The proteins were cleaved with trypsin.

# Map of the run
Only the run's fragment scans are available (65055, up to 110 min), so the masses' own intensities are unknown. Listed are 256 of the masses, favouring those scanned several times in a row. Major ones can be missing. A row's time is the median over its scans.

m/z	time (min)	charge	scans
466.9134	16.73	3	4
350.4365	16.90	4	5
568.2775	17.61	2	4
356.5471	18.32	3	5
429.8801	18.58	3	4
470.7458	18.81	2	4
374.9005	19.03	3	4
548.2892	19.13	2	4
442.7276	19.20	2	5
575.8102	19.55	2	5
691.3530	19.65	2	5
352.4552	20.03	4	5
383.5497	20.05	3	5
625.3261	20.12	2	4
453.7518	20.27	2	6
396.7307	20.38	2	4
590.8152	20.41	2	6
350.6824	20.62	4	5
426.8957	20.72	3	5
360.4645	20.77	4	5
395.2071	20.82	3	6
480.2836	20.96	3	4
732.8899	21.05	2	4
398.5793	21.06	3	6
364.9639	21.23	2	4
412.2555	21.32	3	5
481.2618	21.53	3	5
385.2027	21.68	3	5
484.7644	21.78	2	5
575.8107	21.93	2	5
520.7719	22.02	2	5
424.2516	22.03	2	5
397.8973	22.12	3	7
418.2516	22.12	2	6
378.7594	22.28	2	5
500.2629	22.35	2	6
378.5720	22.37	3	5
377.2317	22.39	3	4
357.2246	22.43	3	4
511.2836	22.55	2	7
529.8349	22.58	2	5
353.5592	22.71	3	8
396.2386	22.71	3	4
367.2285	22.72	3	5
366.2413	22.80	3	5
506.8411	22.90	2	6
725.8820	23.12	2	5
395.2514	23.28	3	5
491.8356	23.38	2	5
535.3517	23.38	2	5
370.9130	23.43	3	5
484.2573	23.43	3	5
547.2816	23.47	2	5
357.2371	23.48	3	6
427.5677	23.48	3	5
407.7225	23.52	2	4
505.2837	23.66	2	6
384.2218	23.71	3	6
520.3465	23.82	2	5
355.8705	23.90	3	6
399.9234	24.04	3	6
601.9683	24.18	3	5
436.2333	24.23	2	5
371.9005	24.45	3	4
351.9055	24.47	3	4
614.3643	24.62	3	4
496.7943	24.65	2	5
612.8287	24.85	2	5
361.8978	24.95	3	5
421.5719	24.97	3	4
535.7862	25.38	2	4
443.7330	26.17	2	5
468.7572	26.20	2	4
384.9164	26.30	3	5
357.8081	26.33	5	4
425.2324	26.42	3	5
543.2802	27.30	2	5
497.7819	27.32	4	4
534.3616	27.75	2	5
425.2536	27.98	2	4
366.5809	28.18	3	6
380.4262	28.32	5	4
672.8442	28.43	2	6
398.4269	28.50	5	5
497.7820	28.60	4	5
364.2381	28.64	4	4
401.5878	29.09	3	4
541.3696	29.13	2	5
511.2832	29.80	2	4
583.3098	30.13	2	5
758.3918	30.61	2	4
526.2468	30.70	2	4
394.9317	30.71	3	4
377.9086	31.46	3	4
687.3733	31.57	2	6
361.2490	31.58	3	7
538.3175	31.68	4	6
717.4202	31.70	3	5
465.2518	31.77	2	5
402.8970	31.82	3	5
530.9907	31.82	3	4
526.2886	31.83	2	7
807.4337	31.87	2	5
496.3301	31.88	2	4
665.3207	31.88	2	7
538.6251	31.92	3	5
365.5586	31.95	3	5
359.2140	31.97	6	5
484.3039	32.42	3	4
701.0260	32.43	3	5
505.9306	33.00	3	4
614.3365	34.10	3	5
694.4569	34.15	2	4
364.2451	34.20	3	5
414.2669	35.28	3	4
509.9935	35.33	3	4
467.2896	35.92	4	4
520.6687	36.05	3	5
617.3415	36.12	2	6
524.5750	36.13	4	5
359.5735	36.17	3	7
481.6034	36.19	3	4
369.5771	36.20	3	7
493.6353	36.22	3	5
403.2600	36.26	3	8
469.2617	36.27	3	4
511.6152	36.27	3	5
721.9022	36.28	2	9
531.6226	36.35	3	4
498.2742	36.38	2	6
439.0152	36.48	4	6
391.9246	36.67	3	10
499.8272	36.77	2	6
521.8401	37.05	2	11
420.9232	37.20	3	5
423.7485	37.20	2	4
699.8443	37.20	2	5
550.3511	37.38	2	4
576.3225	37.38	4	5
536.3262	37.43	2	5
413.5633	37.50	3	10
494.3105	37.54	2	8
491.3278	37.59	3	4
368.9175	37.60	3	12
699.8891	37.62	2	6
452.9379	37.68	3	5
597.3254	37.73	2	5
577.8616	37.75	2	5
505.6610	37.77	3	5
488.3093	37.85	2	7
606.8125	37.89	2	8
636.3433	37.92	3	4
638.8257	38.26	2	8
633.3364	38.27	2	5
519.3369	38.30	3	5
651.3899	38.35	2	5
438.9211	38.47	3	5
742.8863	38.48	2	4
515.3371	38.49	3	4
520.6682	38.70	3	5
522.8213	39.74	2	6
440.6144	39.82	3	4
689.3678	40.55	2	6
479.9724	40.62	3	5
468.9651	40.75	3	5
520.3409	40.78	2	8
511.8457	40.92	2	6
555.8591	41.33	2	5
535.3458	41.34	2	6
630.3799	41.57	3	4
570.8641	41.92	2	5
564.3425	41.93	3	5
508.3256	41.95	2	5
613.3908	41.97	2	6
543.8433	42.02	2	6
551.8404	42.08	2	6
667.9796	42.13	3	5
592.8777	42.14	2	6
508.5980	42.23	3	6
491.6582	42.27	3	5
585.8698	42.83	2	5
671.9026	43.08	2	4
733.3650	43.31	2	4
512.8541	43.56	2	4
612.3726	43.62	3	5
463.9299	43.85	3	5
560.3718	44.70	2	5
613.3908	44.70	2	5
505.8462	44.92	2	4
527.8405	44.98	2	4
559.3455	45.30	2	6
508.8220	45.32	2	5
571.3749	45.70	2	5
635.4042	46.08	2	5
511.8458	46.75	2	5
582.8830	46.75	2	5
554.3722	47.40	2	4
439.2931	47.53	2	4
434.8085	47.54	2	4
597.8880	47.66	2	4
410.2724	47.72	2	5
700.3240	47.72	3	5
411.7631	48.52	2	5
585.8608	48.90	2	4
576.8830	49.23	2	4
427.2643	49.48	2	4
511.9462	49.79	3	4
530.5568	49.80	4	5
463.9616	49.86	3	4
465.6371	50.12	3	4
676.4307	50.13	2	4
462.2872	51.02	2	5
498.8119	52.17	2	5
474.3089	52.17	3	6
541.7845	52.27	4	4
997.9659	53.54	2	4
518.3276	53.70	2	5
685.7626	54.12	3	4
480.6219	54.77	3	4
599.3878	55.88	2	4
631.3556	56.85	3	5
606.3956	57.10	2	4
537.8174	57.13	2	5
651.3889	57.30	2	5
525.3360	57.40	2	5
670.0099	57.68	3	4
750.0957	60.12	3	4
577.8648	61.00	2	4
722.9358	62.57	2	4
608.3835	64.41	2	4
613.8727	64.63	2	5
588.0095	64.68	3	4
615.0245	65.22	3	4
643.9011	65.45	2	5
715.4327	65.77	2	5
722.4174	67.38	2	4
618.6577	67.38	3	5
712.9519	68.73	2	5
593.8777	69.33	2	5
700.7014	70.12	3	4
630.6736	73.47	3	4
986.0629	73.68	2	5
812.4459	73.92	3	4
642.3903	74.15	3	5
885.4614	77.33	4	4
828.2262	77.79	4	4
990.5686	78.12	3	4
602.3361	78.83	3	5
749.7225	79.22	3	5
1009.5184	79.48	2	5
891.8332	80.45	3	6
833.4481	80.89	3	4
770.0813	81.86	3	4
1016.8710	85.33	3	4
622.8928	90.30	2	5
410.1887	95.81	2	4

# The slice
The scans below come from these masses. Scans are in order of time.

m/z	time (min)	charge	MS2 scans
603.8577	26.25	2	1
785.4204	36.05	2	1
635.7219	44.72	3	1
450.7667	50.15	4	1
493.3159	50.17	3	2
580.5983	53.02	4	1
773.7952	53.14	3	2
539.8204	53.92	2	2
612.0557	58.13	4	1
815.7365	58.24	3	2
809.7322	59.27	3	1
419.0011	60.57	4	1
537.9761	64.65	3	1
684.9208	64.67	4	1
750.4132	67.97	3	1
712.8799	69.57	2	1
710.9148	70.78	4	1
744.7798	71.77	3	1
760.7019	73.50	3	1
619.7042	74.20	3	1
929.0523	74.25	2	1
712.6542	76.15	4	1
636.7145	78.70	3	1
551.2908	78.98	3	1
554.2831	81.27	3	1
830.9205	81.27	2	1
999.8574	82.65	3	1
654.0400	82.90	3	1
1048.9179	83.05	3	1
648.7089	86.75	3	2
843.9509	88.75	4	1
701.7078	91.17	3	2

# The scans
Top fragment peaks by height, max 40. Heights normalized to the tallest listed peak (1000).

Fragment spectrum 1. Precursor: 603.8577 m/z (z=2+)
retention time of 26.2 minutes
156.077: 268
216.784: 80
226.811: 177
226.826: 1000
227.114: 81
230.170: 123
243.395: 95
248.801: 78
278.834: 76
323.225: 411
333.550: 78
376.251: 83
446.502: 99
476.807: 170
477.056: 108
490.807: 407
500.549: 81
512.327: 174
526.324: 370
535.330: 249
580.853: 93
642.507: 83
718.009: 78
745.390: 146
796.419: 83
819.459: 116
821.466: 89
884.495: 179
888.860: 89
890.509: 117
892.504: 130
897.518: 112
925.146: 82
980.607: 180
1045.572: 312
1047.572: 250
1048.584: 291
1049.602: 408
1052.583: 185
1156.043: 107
Identified fragments: no ion series assigned
Putative peptide: none found

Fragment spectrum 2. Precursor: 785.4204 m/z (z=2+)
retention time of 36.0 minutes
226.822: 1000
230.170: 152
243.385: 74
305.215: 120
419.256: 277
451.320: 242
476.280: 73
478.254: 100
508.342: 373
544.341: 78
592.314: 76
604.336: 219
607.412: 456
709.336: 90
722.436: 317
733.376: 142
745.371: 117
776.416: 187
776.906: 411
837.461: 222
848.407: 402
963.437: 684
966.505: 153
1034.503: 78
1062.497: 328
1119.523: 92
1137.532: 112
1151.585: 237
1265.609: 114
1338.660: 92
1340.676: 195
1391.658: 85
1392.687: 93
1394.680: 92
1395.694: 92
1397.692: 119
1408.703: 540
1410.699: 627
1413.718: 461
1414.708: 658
Identified fragments: {"451.320": "y1", "508.342": "y2", "607.412": "y3", "722.436": "y4", "837.461": "y5", "966.505": "y6", "1151.585": "y8", "419.256": "b1", "476.280": "b2", "604.336": "b3", "733.376": "b4", "848.407": "b5", "963.437": "b6", "1062.497": "b7", "1119.523": "b8", "1034.503": "a7", "776.416": "precursor-H2O^2", "776.906": "precursor-NH3^2", "305.215": "tag ion"}
Putative peptide: (tmtpro)-NGQEDDVGK(tmtpro)
P(correct): 99%
Also possible: none

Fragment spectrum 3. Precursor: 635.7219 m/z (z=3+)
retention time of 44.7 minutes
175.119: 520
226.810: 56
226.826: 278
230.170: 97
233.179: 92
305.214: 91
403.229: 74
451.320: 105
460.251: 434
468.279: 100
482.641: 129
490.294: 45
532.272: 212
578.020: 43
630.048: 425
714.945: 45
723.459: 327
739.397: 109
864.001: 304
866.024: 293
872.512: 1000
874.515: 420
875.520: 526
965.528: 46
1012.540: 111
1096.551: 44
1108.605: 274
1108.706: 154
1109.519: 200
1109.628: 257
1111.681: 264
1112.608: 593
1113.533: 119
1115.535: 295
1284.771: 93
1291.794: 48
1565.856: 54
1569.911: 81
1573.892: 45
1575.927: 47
Identified fragments: {"175.119": "y1", "460.251": "y4", "1012.540": "y9", "723.459": "b7^2", "866.024": "b10^2", "714.945": "b7-NH3^2", "630.048": "precursor-NH3^3", "305.214": "tag ion"}
Putative peptide: (tmtpro)-K(tmtpro)RPVLQDVADR
P(correct): 40%
Also possible: none
Apparently also in the isolation window: (tmtpro)-YGVDEVER, 2+, precursor 635.83. Ions: y3 403.229, y4 532.272, b4 739.397, b7 1096.551

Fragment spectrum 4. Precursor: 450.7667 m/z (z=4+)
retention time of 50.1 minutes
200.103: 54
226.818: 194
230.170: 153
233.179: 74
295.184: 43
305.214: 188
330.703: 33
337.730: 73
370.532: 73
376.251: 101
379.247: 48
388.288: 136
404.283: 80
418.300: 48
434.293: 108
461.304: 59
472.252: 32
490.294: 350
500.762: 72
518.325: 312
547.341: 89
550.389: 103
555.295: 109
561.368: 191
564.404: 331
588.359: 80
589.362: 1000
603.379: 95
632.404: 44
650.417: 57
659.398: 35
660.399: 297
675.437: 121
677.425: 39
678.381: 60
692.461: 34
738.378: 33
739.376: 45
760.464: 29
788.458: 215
Identified fragments: {"550.389": "y2", "418.300": "b1", "547.341": "b2", "678.381": "b3", "472.252": "b5^2", "500.762": "b6^2", "434.293": "y1-NH3", "305.214": "tag ion"}
Putative peptide: (tmtpro)-LEMHQGHLVK(tmtpro)
P(correct): 90%
Also possible: none
Apparently also in the isolation window: (tmtpro)-VGGAAQIK(tmtpro), 3+, precursor 451.29. Ions: b2 461.304, b3 518.325, y2 564.404, b4 589.362, b5 660.399, y3 692.461, b6 788.458

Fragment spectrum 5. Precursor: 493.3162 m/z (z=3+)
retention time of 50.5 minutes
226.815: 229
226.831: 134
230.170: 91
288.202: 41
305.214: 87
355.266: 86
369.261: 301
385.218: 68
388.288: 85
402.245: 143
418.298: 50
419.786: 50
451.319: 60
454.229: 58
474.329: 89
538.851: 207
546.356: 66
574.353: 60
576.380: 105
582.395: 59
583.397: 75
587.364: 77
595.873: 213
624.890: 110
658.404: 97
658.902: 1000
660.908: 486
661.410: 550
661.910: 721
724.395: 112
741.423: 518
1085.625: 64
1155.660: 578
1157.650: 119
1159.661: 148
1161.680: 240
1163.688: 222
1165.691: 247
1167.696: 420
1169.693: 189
Identified fragments: {"288.202": "y2", "402.245": "y3", "741.423": "y6", "369.261": "b1^2", "474.329": "b3^2", "538.851": "b4^2", "595.873": "b5^2", "385.218": "y3-NH3", "724.395": "y6-NH3", "587.364": "b5-NH3^2", "454.229": "internal-PLEN", "305.214": "tag ion"}
Putative peptide: (tmtpro)-K(tmtpro)PLENLR
P(correct): 60%
Also possible: none

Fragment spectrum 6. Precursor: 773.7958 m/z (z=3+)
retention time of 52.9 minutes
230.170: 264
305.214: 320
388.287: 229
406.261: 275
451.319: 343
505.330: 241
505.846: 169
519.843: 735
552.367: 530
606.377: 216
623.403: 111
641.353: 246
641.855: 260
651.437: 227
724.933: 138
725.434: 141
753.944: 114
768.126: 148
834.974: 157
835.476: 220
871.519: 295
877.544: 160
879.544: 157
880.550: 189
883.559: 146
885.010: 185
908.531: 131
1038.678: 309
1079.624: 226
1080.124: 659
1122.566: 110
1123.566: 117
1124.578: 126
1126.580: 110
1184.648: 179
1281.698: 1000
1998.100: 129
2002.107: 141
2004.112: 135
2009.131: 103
Identified fragments: {"451.319": "y1", "552.367": "y2", "651.437": "y3", "871.519": "y5", "1184.648": "y8", "1281.698": "y9", "641.353": "y9^2", "406.261": "b1", "505.330": "b2", "606.377": "b3", "1038.678": "b4", "519.843": "b4^2", "724.933": "b8^2", "834.974": "b10^2", "768.126": "precursor-NH3^3", "305.214": "tag ion", "641.855": "y9^2 13C", "725.434": "b8^2 13C", "835.476": "b10^2 13C"}
Putative peptide: (tmtpro)-TVTK(tmtpro)PPSEGYVTK(tmtpro)
P(correct): 99%
Also possible: none

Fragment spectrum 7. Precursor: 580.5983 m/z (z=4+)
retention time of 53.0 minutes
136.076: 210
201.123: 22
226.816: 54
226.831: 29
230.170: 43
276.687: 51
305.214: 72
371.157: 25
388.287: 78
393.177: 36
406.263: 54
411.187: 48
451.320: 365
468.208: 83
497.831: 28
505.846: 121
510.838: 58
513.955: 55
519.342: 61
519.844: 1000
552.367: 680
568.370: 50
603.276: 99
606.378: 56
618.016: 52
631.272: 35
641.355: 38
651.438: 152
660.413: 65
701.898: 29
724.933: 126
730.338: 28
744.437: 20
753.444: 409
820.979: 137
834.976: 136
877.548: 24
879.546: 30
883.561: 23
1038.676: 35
The same neutral mass as scan 6, in a different charge state and at about the same time. The peaks in common include that scan's b4, b4^2, b8^2, b10^2, y1, y2, y3 and y9^2.
Identified fragments: {"451.320": "y1", "552.367": "y2", "276.687": "y2^2", "651.438": "y3", "641.355": "y9^2", "406.263": "b1", "606.378": "b3", "1038.676": "b4", "519.844": "b4^2", "568.370": "b5^2", "660.413": "b7^2", "724.933": "b8^2", "753.444": "b9^2", "834.976": "b10^2", "510.838": "b4-H2O^2", "744.437": "b9-H2O^2", "201.123": "internal-VT", "371.157": "internal-PSEG", "411.187": "internal-PPSE", "468.208": "internal-PPSEG", "631.272": "internal-PPSEGY", "136.076": "imm. Y", "305.214": "tag ion"}
Putative peptide: (tmtpro)-TVTK(tmtpro)PPSEGYVTK(tmtpro)
P(correct): 99%
Also possible: none

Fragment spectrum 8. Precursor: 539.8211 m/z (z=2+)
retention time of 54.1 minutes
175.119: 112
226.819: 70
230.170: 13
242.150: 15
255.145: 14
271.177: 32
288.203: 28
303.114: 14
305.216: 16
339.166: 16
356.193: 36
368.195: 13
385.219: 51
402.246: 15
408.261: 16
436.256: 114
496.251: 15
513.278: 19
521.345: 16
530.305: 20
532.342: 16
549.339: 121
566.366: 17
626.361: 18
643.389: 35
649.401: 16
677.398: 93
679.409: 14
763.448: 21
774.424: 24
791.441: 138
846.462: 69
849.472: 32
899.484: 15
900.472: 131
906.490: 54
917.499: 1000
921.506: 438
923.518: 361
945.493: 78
Identified fragments: {"175.119": "y1", "288.203": "y2", "402.246": "y3", "643.389": "y6", "436.256": "b1", "677.398": "b4", "791.441": "b5", "271.177": "y2-NH3", "385.219": "y3-NH3", "626.361": "y6-NH3", "408.261": "a1", "649.401": "a4", "763.448": "a5", "242.150": "internal-AAV", "356.193": "internal-AAVN", "305.216": "tag ion"}
Putative peptide: (tmtpro)-MAAVNLR
P(correct): 40%
Also possible: (tmtpro)-MIQAGVR, probability 15%

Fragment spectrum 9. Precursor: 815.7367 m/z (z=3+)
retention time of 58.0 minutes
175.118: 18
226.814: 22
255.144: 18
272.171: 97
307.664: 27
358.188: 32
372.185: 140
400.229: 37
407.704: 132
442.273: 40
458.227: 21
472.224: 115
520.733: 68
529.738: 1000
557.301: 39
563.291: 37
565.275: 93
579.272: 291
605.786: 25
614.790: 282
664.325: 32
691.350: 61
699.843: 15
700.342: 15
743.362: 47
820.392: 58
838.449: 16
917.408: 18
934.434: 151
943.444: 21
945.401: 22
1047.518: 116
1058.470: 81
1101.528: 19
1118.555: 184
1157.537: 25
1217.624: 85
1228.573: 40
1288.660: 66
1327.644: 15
Identified fragments: {"175.118": "y1", "272.171": "y2", "400.229": "y3", "563.291": "y4", "691.350": "y5", "820.392": "y6", "934.434": "y7", "1047.518": "y8", "1118.555": "y9", "1217.624": "y10", "1288.660": "y11", "442.273": "b1", "557.301": "b2", "307.664": "b3^2", "743.362": "b4", "372.185": "b4^2", "407.704": "b5^2", "943.444": "b6", "472.224": "b6^2", "1058.470": "b7", "529.738": "b7^2", "1157.537": "b8", "579.272": "b8^2", "1228.573": "b9", "614.790": "b9^2", "1327.644": "b10", "664.325": "b10^2", "699.843": "b11^2", "255.144": "y2-NH3", "917.408": "y7-NH3", "1101.528": "y9-NH3", "520.733": "b7-H2O^2", "605.786": "b9-H2O^2", "700.342": "b11^2 13C"}
Putative peptide: (tmtpro)-HDGEAEDVAVALNEQYQPR
P(correct): 99%
Also possible: none

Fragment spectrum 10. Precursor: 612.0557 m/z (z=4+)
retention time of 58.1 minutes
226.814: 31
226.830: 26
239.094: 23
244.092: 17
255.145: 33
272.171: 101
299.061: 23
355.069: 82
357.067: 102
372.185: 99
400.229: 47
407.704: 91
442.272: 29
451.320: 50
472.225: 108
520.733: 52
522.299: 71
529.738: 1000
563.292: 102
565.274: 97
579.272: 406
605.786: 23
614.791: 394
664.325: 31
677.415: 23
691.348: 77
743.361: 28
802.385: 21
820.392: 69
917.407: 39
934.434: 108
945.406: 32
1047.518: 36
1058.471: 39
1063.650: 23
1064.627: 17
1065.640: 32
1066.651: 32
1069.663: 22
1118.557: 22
The same neutral mass as scan 9, at another charge and at about the same time. Shared peaks include that scan's y2, y3, y4, y5, y6, y7, y8 and y9.
Identified fragments: {"272.171": "y2", "400.229": "y3", "563.292": "y4", "691.348": "y5", "820.392": "y6", "934.434": "y7", "1047.518": "y8", "1118.557": "y9", "442.272": "b1", "743.361": "b4", "372.185": "b4^2", "407.704": "b5^2", "472.225": "b6^2", "1058.471": "b7", "529.738": "b7^2", "579.272": "b8^2", "614.791": "b9^2", "664.325": "b10^2", "255.145": "y2-NH3", "802.385": "y6-H2O", "917.407": "y7-NH3", "520.733": "b7-H2O^2", "605.786": "b9-H2O^2", "244.092": "internal-NE"}
Putative peptide: (tmtpro)-HDGEAEDVAVALNEQYQPR
P(correct): 99%
Also possible: none

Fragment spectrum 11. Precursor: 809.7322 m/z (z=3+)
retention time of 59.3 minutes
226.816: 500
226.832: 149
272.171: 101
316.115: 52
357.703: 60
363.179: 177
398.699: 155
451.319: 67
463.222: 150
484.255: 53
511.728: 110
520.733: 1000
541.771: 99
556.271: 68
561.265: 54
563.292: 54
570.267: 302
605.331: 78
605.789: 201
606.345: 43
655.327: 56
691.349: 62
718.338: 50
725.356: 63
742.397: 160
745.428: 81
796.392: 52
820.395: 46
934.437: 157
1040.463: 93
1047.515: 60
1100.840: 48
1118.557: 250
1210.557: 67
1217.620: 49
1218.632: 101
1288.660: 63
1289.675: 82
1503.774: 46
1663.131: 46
Against scan 9, the neutral mass is about 18.01 Da lighter. Recurring here: that scan's y4, y5, y6, y7, y8, y9, y10 and y11. Shifted by that mass, divided by the ion's charge: scan 9's b4 to 725.356, b4^2 to 363.179, b5^2 to 398.699, b6^2 to 463.222, b7 to 1040.463.
Identified fragments: {"272.171": "y2", "563.292": "y4", "691.349": "y5", "820.395": "y6", "934.437": "y7", "1047.515": "y8", "1118.557": "y9", "1217.620": "y10", "1288.660": "y11", "725.356": "b4", "363.179": "b4^2", "796.392": "b5", "398.699": "b5^2", "463.222": "b6^2", "1040.463": "b7", "520.733": "b7^2", "570.267": "b8^2", "1210.557": "b9", "605.789": "b9^2", "655.327": "b10^2", "511.728": "b7-H2O^2", "561.265": "b8-H2O^2", "316.115": "internal-AED", "1289.675": "y11 13C"}
Putative peptide: (tmtpro)-HD(-h2o)GEAEDVAVALNEQYQPR
P(correct): 55%
Also possible: (tmtpro)-HDGE(-h2o)AEDVAVALNEQYQPR, probability 30%

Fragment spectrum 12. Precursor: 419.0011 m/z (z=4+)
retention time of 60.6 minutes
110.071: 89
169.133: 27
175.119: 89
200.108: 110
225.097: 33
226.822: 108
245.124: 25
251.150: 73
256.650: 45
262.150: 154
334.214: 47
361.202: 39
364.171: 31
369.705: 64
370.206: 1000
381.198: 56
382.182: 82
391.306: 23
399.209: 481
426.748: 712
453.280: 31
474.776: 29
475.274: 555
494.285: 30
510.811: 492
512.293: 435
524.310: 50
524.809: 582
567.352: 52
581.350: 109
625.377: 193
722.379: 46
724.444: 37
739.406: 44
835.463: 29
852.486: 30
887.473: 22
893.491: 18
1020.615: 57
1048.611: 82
Identified fragments: {"175.119": "y1", "262.150": "y2", "399.209": "y3", "200.108": "y3^2", "512.293": "y4", "256.650": "y4^2", "625.377": "y5", "724.444": "y6", "739.406": "b3", "370.206": "b3^2", "852.486": "b4", "426.748": "b4^2", "475.274": "b5^2", "1048.611": "b6", "524.809": "b6^2", "581.350": "b7^2", "245.124": "y2-NH3", "381.198": "y3-H2O", "382.182": "y3-NH3", "494.285": "y4-H2O", "722.379": "b3-NH3", "361.202": "b3-H2O^2", "835.463": "b4-NH3", "1020.615": "a6", "225.097": "internal-HS", "251.150": "internal-LH", "110.071": "imm. H"}
Putative peptide: (tmtpro)-RYDLPVILHSR
P(correct): 99%
Also possible: none

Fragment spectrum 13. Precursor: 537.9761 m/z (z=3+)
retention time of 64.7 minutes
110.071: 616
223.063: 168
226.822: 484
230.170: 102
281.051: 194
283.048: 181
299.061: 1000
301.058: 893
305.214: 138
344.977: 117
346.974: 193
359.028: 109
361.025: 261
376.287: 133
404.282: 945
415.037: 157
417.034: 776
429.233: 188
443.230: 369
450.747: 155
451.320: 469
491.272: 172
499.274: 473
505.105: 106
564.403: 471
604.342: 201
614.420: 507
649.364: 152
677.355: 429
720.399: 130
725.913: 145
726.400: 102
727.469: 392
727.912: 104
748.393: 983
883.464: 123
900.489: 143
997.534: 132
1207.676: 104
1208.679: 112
Identified fragments: {"451.320": "y1", "564.403": "y2", "727.469": "y3", "677.355": "b3", "748.393": "b4", "443.230": "b5^2", "649.364": "a3", "720.399": "a4", "110.071": "imm. H", "305.214": "tag ion"}
Putative peptide: (tmtpro)-EGWAHYLK(tmtpro)
P(correct): 99%
Also possible: none
Apparently also in the isolation window: (tmtpro)-VPLPPLTEERR, 3+, precursor 537.66. Ions: b3 614.420, y7 900.489, y8 997.534, y10 1207.676

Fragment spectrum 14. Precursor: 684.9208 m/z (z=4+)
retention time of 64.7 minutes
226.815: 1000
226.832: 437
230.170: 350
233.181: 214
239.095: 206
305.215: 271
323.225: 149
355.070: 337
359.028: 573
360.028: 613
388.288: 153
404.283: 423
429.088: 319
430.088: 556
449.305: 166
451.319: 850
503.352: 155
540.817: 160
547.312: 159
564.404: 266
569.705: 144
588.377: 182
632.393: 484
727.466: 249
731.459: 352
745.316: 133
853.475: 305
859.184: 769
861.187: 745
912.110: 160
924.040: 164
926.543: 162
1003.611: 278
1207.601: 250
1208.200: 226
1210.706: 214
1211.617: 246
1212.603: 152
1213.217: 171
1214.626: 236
Identified fragments: {"451.319": "y1", "564.404": "y2", "727.466": "y3", "569.705": "y6^3", "1003.611": "y9^2", "404.283": "b1", "503.352": "b2", "632.393": "b3", "731.459": "b4", "305.215": "tag ion"}
Putative peptide: (tmtpro)-VVEVPSDK(tmtpro)K(tmtpro)DYLK(tmtpro)
P(correct): 99%
Also possible: none

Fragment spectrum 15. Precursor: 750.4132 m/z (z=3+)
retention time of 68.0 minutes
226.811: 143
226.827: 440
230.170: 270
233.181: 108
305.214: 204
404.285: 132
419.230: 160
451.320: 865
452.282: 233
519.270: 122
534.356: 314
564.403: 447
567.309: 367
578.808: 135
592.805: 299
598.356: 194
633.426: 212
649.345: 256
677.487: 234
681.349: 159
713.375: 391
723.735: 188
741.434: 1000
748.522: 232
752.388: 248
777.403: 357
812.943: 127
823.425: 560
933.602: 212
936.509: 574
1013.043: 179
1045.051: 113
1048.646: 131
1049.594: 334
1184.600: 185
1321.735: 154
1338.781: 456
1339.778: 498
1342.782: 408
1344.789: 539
Identified fragments: {"519.270": "b5^2", "1184.600": "b6", "592.805": "b6^2", "649.345": "b7^2", "713.375": "b8^2"}
Putative peptide: (tmtpro)-RYFHEFLQSADVK(tmtpro) as its M+1 isotope
P(correct): 60%
Also possible: none

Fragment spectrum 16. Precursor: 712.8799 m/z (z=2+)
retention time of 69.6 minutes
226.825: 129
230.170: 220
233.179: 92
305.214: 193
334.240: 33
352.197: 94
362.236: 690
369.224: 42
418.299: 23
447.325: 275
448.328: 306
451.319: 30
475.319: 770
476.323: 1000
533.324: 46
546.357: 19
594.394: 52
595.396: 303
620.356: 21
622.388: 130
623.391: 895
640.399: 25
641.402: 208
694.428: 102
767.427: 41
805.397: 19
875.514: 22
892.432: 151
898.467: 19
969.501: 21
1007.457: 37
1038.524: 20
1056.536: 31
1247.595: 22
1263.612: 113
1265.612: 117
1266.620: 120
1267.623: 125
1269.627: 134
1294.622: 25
Identified fragments: {"369.224": "y3", "805.397": "y7", "892.432": "y8", "1007.457": "y9", "418.299": "b1", "533.324": "b2", "620.356": "b3", "767.427": "b4", "898.467": "b5", "969.501": "b6", "1056.536": "b7", "352.197": "y3-NH3", "1038.524": "b7-H2O", "305.214": "tag ion"}
Putative peptide: (tmtpro)-LDSFMASPPR
P(correct): 90%
Also possible: none

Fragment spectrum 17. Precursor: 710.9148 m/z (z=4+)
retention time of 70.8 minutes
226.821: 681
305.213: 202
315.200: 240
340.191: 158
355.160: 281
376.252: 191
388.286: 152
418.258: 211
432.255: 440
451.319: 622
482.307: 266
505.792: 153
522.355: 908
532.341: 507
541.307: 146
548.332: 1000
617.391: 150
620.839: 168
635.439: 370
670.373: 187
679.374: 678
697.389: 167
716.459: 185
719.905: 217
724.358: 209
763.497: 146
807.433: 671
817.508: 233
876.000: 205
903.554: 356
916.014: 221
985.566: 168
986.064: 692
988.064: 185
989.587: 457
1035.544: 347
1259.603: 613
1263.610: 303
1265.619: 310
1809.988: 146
Identified fragments: {"451.319": "y1", "522.355": "y2", "635.439": "y3", "763.497": "y4", "989.587": "y6", "903.554": "y11^2", "376.252": "b1", "548.332": "b3", "679.374": "b4", "807.433": "b5", "1035.544": "b7", "876.000": "b11^2", "355.160": "internal-PEQ", "617.391": "internal-PSK(tmtpro)", "716.459": "internal-PSK(tmtpro)V", "817.508": "internal-PSK(tmtpro)VT", "305.213": "tag ion"}
Putative peptide: (tmtpro)-ATAMQIDPSK(tmtpro)VTPEQLAK(tmtpro)
P(correct): 99%
Also possible: none

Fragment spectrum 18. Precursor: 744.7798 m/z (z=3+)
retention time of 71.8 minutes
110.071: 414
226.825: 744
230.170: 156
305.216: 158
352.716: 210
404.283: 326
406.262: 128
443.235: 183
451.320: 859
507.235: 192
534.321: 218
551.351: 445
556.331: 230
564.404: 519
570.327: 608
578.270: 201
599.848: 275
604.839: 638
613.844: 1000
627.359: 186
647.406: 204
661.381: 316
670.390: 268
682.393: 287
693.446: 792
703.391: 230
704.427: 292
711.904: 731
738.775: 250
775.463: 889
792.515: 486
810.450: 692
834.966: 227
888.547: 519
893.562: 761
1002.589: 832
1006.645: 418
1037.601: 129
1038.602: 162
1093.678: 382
Identified fragments: {"451.320": "y1", "564.404": "y2", "693.446": "y3", "792.515": "y4", "893.562": "y5", "1006.645": "y6", "1093.678": "y7", "406.262": "b1", "534.321": "b2", "647.406": "b3", "704.427": "b4", "775.463": "b5", "888.547": "b6", "1002.589": "b7", "570.327": "b8^2", "613.844": "b9^2", "670.390": "b10^2", "834.966": "b13^2", "604.839": "b9-H2O^2", "661.381": "b10-H2O^2", "711.904": "b11-H2O^2", "738.775": "precursor-H2O^3", "110.071": "imm. H", "305.216": "tag ion"}
Putative peptide: (tmtpro)-TQLGAINHSLTVELK(tmtpro)
P(correct): 99%
Also possible: none

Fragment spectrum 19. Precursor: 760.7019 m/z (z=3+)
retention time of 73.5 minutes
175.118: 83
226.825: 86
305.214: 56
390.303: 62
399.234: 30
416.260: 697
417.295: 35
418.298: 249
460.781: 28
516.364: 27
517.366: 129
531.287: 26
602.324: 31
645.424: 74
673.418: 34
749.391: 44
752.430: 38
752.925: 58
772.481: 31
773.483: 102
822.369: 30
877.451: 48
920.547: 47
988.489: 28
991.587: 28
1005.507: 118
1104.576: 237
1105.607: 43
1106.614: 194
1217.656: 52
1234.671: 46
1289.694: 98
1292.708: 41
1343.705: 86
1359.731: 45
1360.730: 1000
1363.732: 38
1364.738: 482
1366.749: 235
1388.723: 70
Identified fragments: {"175.118": "y1", "418.298": "b1", "673.418": "b4", "772.481": "b5", "822.369": "y7-CH4SO", "390.303": "a1", "305.214": "tag ion"}
Putative peptide: (tmtpro)-LPTGVGYDWTGM(ox)SYQER
P(correct): 85%
Also possible: none
Apparently also in the isolation window: (tmtpro)-LVQQFADAGIR, 2+, precursor 761.44. Ions: y4 416.260, b2 517.366, y5 531.287, y6 602.324, b3 645.424, y7 749.391, b4 773.483, y8 877.451, b5 920.547, b6 991.587, y9 1005.507, y10 1104.576, b7 1106.614, b9 1234.671

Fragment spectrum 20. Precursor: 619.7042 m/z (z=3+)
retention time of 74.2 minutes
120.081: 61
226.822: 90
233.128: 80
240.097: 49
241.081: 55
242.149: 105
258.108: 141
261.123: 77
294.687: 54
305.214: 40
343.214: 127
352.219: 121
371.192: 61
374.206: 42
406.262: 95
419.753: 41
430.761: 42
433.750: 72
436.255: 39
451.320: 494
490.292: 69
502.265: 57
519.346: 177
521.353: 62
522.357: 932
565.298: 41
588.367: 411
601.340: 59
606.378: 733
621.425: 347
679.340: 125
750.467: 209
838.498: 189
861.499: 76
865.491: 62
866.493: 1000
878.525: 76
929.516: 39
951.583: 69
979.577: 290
Identified fragments: {"451.320": "y1", "522.357": "y2", "621.425": "y3", "750.467": "y4", "878.525": "y5", "406.262": "b1", "519.346": "b2", "606.378": "b3", "866.493": "b5", "979.577": "b6", "861.499": "y5-NH3", "430.761": "y5-H2O^2", "588.367": "b3-H2O", "838.498": "a5", "951.583": "a6", "233.128": "internal-PY-CO", "240.097": "internal-QE-H2O", "242.149": "internal-LQ", "258.108": "internal-QE", "261.123": "internal-PY", "371.192": "internal-LQE", "374.206": "internal-PYL", "502.265": "internal-PYLQ", "305.214": "tag ion"}
Putative peptide: (tmtpro)-TLSPYLQEVAK(tmtpro)
P(correct): 99%
Also possible: none

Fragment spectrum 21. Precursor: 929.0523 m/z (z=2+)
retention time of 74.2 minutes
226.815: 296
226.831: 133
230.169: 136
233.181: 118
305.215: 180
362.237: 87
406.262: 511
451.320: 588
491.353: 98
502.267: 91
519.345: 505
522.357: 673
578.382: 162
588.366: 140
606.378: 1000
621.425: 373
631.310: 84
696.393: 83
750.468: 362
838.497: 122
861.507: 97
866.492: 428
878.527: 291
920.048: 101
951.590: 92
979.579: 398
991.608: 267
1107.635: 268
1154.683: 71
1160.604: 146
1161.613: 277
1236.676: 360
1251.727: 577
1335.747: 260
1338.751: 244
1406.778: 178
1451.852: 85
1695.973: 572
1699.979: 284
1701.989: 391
The same neutral mass as scan 20, at another charge and at about the same time. The peaks in common include scan 20's b3, b5, b6, y1, y2, y3, y4 and y5.
Identified fragments: {"451.320": "y1", "522.357": "y2", "621.425": "y3", "750.468": "y4", "878.527": "y5", "991.608": "y6", "1154.683": "y7", "1251.727": "y8", "1338.751": "y9", "1451.852": "y10", "406.262": "b1", "519.345": "b2", "606.378": "b3", "866.492": "b5", "979.579": "b6", "1107.635": "b7", "1236.676": "b8", "1335.747": "b9", "1406.778": "b10", "861.507": "y5-NH3", "588.366": "b3-H2O", "491.353": "a2", "578.382": "a3", "838.497": "a5", "920.048": "precursor-H2O^2", "502.267": "internal-PYLQ", "631.310": "internal-PYLQE", "305.215": "tag ion"}
Putative peptide: (tmtpro)-TLSPYLQEVAK(tmtpro)
P(correct): 99%
Also possible: none

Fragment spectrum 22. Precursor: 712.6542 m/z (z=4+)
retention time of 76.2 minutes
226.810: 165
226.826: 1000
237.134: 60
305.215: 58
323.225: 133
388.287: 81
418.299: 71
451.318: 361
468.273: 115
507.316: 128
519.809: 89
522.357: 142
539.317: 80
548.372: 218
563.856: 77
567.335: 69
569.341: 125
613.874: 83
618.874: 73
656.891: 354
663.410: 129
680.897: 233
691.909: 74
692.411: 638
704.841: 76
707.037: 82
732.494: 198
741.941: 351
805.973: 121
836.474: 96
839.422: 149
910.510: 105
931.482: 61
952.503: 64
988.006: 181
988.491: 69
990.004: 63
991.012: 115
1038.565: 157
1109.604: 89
Identified fragments: {"567.335": "y5", "910.510": "y8", "1038.565": "y10", "1109.604": "y11", "507.316": "b3^2", "563.856": "b4^2", "656.891": "b6^2", "692.411": "b7^2", "741.941": "b8^2", "805.973": "b9^2", "305.215": "tag ion"}
Putative peptide: (tmtpro)-K(tmtpro)FEIADAVQQAGATELVVHGR
P(correct): 99%
Also possible: none

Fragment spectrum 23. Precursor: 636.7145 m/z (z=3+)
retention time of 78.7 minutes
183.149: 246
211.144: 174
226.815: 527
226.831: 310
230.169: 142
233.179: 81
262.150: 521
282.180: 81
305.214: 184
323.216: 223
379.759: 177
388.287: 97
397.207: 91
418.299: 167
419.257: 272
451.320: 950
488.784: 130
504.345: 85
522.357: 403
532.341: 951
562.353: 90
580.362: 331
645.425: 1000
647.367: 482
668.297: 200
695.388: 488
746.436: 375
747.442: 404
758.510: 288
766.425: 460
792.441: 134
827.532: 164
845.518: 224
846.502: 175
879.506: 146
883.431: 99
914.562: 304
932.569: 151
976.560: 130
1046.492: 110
Identified fragments: {"451.320": "y1", "580.362": "y2", "695.388": "y3", "766.425": "y4", "879.506": "y5", "976.560": "y6", "488.784": "y6^2", "419.257": "b1", "532.341": "b2", "645.425": "b3", "758.510": "b4", "932.569": "b6", "562.353": "y2-H2O", "827.532": "b5-H2O", "914.562": "b6-H2O", "504.345": "a2", "183.149": "internal-PL-CO", "211.144": "internal-PL", "282.180": "internal-PLA", "397.207": "internal-PLAD", "305.214": "tag ion"}
Putative peptide: (tmtpro)-NLILSSPLADEK(tmtpro)
P(correct): 99%
Also possible: none

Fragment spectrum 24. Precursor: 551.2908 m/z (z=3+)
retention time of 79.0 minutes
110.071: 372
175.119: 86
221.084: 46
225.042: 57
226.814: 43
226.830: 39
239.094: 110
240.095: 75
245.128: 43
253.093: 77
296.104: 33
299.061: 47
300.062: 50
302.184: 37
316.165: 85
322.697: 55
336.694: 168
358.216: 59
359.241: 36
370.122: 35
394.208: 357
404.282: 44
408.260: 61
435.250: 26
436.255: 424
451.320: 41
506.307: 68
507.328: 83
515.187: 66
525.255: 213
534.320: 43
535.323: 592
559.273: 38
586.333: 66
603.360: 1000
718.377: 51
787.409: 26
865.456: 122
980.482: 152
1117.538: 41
Identified fragments: {"175.119": "y1", "359.241": "y3", "506.307": "y4", "603.360": "y5", "302.184": "y5^2", "865.456": "y7", "980.482": "y8", "1117.538": "y9", "559.273": "y9^2", "436.255": "b1", "535.323": "b2", "336.694": "b3^2", "787.409": "b4", "394.208": "b4^2", "525.255": "b6^2", "586.333": "y5-NH3", "408.260": "a1", "507.328": "a2", "245.128": "internal-PF", "253.093": "internal-HD", "316.165": "internal-PFA", "515.187": "internal-HDFD", "110.071": "imm. H"}
Putative peptide: (tmtpro)-MVHDFDPFALR
P(correct): 99%
Also possible: none

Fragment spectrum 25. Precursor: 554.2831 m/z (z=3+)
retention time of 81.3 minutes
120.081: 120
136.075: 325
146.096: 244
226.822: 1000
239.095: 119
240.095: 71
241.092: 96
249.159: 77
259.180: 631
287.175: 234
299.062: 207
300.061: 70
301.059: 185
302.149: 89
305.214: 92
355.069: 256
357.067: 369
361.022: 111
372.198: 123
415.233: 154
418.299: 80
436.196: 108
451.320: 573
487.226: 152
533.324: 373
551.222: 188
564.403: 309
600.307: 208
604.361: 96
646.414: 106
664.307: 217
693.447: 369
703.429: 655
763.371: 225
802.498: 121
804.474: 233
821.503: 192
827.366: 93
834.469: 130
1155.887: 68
Identified fragments: {"436.196": "y3", "551.222": "y4", "664.307": "y5", "827.366": "y6", "418.299": "b1", "533.324": "b2", "646.414": "b3", "703.429": "b4", "834.469": "b5", "372.198": "y3-CH4SO", "487.226": "y4-CH4SO", "600.307": "y5-CH4SO", "763.371": "y6-CH4SO", "136.075": "imm. Y", "305.214": "tag ion"}
Putative peptide: (tmtpro)-LDLGMYLDM(ox)NR
P(correct): 99%
Also possible: none

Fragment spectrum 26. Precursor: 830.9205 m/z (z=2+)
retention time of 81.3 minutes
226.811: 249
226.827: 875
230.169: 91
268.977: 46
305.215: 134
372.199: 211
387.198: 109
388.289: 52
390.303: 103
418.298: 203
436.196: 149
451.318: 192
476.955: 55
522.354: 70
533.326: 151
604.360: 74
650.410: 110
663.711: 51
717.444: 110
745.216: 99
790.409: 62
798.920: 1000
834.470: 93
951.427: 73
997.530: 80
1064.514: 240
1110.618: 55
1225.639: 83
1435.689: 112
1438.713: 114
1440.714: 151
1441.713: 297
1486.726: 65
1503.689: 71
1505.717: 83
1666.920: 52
Same neutral mass as scan 25, in a different charge state and at about the same time. Shared peaks include scan 25's b1, b2, b5 and y3.
Identified fragments: {"436.196": "y3", "418.298": "b1", "533.326": "b2", "834.470": "b5", "997.530": "b6", "1110.618": "b7", "1225.639": "b8", "1486.726": "b10", "372.199": "y3-CH4SO", "951.427": "y8-CH4SO", "1064.514": "y9-CH4SO", "390.303": "a1", "798.920": "precursor-CH4SO^2", "305.215": "tag ion"}
Putative peptide: (tmtpro)-LDLGMYLDM(ox)NR
P(correct): 99%
Also possible: none

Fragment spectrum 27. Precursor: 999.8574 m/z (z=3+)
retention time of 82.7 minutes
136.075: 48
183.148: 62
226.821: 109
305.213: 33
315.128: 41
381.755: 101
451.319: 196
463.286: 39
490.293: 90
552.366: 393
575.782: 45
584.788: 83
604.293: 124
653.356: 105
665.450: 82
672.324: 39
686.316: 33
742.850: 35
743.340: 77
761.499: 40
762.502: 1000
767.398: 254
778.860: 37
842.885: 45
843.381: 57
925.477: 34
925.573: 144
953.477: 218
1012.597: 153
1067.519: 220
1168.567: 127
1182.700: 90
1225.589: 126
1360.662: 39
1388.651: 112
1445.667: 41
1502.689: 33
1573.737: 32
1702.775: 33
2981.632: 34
Identified fragments: {"451.319": "y1", "552.366": "y2", "665.450": "y3", "762.502": "y4", "381.755": "y4^2", "925.573": "y5", "463.286": "y5^2", "1012.597": "y6", "1182.700": "y8", "490.293": "b2", "653.356": "b3", "767.398": "b4", "953.477": "b5", "1067.519": "b6", "1168.567": "b7", "1225.589": "b8", "1388.651": "b9", "1445.667": "b10", "1502.689": "b11", "1573.737": "b12", "1702.775": "b13", "925.477": "a5", "1360.662": "a9", "315.128": "internal-GGAE", "136.075": "imm. Y", "305.213": "tag ion"}
Putative peptide: (tmtpro)-GQYNWNTGYGGAELGLSYPITK(tmtpro)
P(correct): 99%
Also possible: none

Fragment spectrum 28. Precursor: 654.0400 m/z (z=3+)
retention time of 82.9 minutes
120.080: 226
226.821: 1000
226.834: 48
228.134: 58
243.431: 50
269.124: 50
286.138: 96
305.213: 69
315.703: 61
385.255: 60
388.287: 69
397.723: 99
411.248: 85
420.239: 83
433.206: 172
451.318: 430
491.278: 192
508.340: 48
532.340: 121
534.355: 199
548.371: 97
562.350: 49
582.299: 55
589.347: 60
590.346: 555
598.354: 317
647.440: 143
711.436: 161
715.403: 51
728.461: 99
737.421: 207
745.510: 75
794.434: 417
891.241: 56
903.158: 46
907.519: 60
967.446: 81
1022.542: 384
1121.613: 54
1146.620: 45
Identified fragments: {"451.318": "y1", "598.354": "y2", "711.436": "y3", "420.239": "b1", "491.278": "b2", "590.346": "b3", "737.421": "b4", "794.434": "b5", "907.519": "b6", "1022.542": "b7", "1121.613": "b8", "534.355": "y2-CH4SO", "647.440": "y3-CH4SO", "562.350": "a3", "228.134": "internal-VQ", "286.138": "internal-GLD", "433.206": "internal-FGLD", "120.080": "imm. F", "305.213": "tag ion"}
Putative peptide: (tmtpro)-DAVFGLDVQLM(ox)K(tmtpro)
P(correct): 99%
Also possible: none

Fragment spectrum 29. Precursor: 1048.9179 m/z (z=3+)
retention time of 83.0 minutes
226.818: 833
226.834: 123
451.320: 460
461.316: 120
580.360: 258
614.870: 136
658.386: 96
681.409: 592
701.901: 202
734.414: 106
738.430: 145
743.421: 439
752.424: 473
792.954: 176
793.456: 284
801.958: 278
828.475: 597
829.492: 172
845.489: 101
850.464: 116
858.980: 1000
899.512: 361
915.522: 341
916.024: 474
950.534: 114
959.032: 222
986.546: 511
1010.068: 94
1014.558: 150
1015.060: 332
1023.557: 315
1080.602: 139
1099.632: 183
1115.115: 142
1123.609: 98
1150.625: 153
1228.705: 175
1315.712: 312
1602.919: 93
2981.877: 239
Identified fragments: {"451.320": "y1", "580.360": "y2", "681.409": "y3", "828.475": "y4", "899.512": "y5", "986.546": "y6", "1099.632": "y7", "1315.712": "y9", "461.316": "b1", "614.870": "b9^2", "658.386": "b10^2", "701.901": "b11^2", "752.424": "b12^2", "1602.919": "b13", "801.958": "b13^2", "858.980": "b14^2", "915.522": "b15^2", "959.032": "b16^2", "1023.557": "b17^2", "1123.609": "b19^2", "743.421": "b12-H2O^2", "792.954": "b13-H2O^2", "850.464": "b14-NH3^2", "950.534": "b16-NH3^2", "1014.558": "b17-H2O^2", "1115.115": "b19-NH3^2", "1150.625": "b20-NH3^2", "793.456": "b13-H2O^2 13C", "916.024": "b15^2 13C", "1015.060": "b17-H2O^2 13C"}
Putative peptide: (tmtpro)-RPSLALTANSSTVNISELSAFTEK(tmtpro)
P(correct): 99%
Also possible: none

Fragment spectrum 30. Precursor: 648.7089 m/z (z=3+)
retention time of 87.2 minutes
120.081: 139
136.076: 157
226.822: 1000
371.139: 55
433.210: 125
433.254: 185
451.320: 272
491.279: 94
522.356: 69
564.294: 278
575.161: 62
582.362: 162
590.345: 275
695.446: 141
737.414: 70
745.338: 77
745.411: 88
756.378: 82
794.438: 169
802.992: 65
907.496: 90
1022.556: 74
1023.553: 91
Relative to scan 28, this peptide measures about 15.99 Da lighter. The peaks in common include scan 28's b2, b3, b4, b5, b7 and y1. Shifted by that mass: that scan's y2 to 582.362, y3 to 695.446.
Identified fragments: {"451.320": "y1", "582.362": "y2", "695.446": "y3", "491.279": "b2", "590.345": "b3", "737.414": "b4", "794.438": "b5", "1022.556": "b7", "433.210": "internal-FGLD", "120.081": "imm. F", "1023.553": "b7 13C"}
Putative peptide: (tmtpro)-DAVFGLDVQLMK(tmtpro)
P(correct): 99%
Also possible: none

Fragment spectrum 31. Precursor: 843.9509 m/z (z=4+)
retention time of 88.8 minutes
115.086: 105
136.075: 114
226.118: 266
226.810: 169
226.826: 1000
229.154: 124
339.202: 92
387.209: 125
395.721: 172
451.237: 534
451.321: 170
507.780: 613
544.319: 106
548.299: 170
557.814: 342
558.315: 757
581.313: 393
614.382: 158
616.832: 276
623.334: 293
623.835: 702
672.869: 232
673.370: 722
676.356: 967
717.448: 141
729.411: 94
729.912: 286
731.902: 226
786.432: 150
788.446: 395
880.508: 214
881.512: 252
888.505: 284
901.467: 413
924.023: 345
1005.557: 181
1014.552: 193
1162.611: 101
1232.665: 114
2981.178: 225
Identified fragments: {"451.321": "y1", "614.382": "y2", "729.411": "y3", "786.432": "y4", "731.902": "y7^2", "788.446": "y8^2", "888.505": "y10^2", "924.023": "y11^2", "1005.557": "y12^2", "548.299": "b2", "676.356": "b3", "901.467": "b5", "1014.552": "b6", "1232.665": "b8", "339.202": "internal-PQI", "136.075": "imm. Y"}
Putative peptide: (tmtpro)-QDQPQIFAMYASLLDEK(tmtpro)GDYK(tmtpro)
P(correct): 99%
Also possible: none

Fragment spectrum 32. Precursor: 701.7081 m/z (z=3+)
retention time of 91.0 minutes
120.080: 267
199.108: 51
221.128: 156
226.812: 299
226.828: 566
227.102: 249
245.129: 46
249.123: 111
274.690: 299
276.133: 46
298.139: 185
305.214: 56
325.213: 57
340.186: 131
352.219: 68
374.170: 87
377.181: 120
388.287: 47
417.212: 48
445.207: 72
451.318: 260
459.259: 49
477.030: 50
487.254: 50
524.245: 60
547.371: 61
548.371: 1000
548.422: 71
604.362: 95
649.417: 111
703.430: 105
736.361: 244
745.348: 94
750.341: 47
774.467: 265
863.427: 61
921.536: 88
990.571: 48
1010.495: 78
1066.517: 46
Identified fragments: {"451.318": "y1", "548.371": "y2", "274.690": "y2^2", "649.417": "y3", "325.213": "y3^2", "249.123": "b2", "377.181": "b3", "524.245": "b4", "750.341": "b6", "863.427": "b7", "1010.495": "b8", "221.128": "a2", "199.108": "internal-TP", "227.102": "internal-PE", "245.129": "internal-FP", "276.133": "internal-FQ", "298.139": "internal-PEA", "340.186": "internal-PEI", "374.170": "internal-FPE", "417.212": "internal-AFTP", "445.207": "internal-FPEA", "487.254": "internal-FPEI", "120.080": "imm. F", "305.214": "tag ion"}
Putative peptide: TFQFPEIFPEAFTPK(tmtpro)
P(correct): 99%
Also possible: none

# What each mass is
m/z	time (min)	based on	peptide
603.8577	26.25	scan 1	unlabelled
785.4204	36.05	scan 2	(tmtpro)-NGQEDDVGK(tmtpro)
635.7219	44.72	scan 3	(tmtpro)-K(tmtpro)RPVLQDVADR (only a guess)
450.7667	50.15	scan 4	(tmtpro)-LEMHQGHLVK(tmtpro)
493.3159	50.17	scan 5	(tmtpro)-K(tmtpro)PLENLR (uncertain)
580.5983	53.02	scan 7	(tmtpro)-TVTK(tmtpro)PPSEGYVTK(tmtpro)
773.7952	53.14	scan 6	(tmtpro)-TVTK(tmtpro)PPSEGYVTK(tmtpro)
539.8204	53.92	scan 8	(tmtpro)-MAAVNLR (only a guess)
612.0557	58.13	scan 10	(tmtpro)-HDGEAEDVAVALNEQYQPR
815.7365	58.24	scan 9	(tmtpro)-HDGEAEDVAVALNEQYQPR
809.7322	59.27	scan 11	(tmtpro)-HD(-h2o)GEAEDVAVALNEQYQPR (site uncertain)
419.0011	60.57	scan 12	(tmtpro)-RYDLPVILHSR
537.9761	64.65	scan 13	(tmtpro)-EGWAHYLK(tmtpro)
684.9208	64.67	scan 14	(tmtpro)-VVEVPSDK(tmtpro)K(tmtpro)DYLK(tmtpro)
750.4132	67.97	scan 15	(tmtpro)-RYFHEFLQSADVK(tmtpro) as its M+1 isotope (uncertain)
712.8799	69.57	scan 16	(tmtpro)-LDSFMASPPR
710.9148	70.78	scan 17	(tmtpro)-ATAMQIDPSK(tmtpro)VTPEQLAK(tmtpro)
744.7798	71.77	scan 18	(tmtpro)-TQLGAINHSLTVELK(tmtpro)
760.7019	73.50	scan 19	(tmtpro)-LPTGVGYDWTGM(ox)SYQER
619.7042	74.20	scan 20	(tmtpro)-TLSPYLQEVAK(tmtpro)
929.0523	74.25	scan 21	(tmtpro)-TLSPYLQEVAK(tmtpro)
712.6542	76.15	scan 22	(tmtpro)-K(tmtpro)FEIADAVQQAGATELVVHGR
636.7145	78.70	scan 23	(tmtpro)-NLILSSPLADEK(tmtpro)
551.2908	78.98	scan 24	(tmtpro)-MVHDFDPFALR
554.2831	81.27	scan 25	(tmtpro)-LDLGMYLDM(ox)NR
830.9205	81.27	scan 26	(tmtpro)-LDLGMYLDM(ox)NR
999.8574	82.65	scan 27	(tmtpro)-GQYNWNTGYGGAELGLSYPITK(tmtpro)
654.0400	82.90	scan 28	(tmtpro)-DAVFGLDVQLM(ox)K(tmtpro)
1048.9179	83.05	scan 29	(tmtpro)-RPSLALTANSSTVNISELSAFTEK(tmtpro)
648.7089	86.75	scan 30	(tmtpro)-DAVFGLDVQLMK(tmtpro)
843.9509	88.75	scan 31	(tmtpro)-QDQPQIFAMYASLLDEK(tmtpro)GDYK(tmtpro)
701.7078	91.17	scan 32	TFQFPEIFPEAFTPK(tmtpro)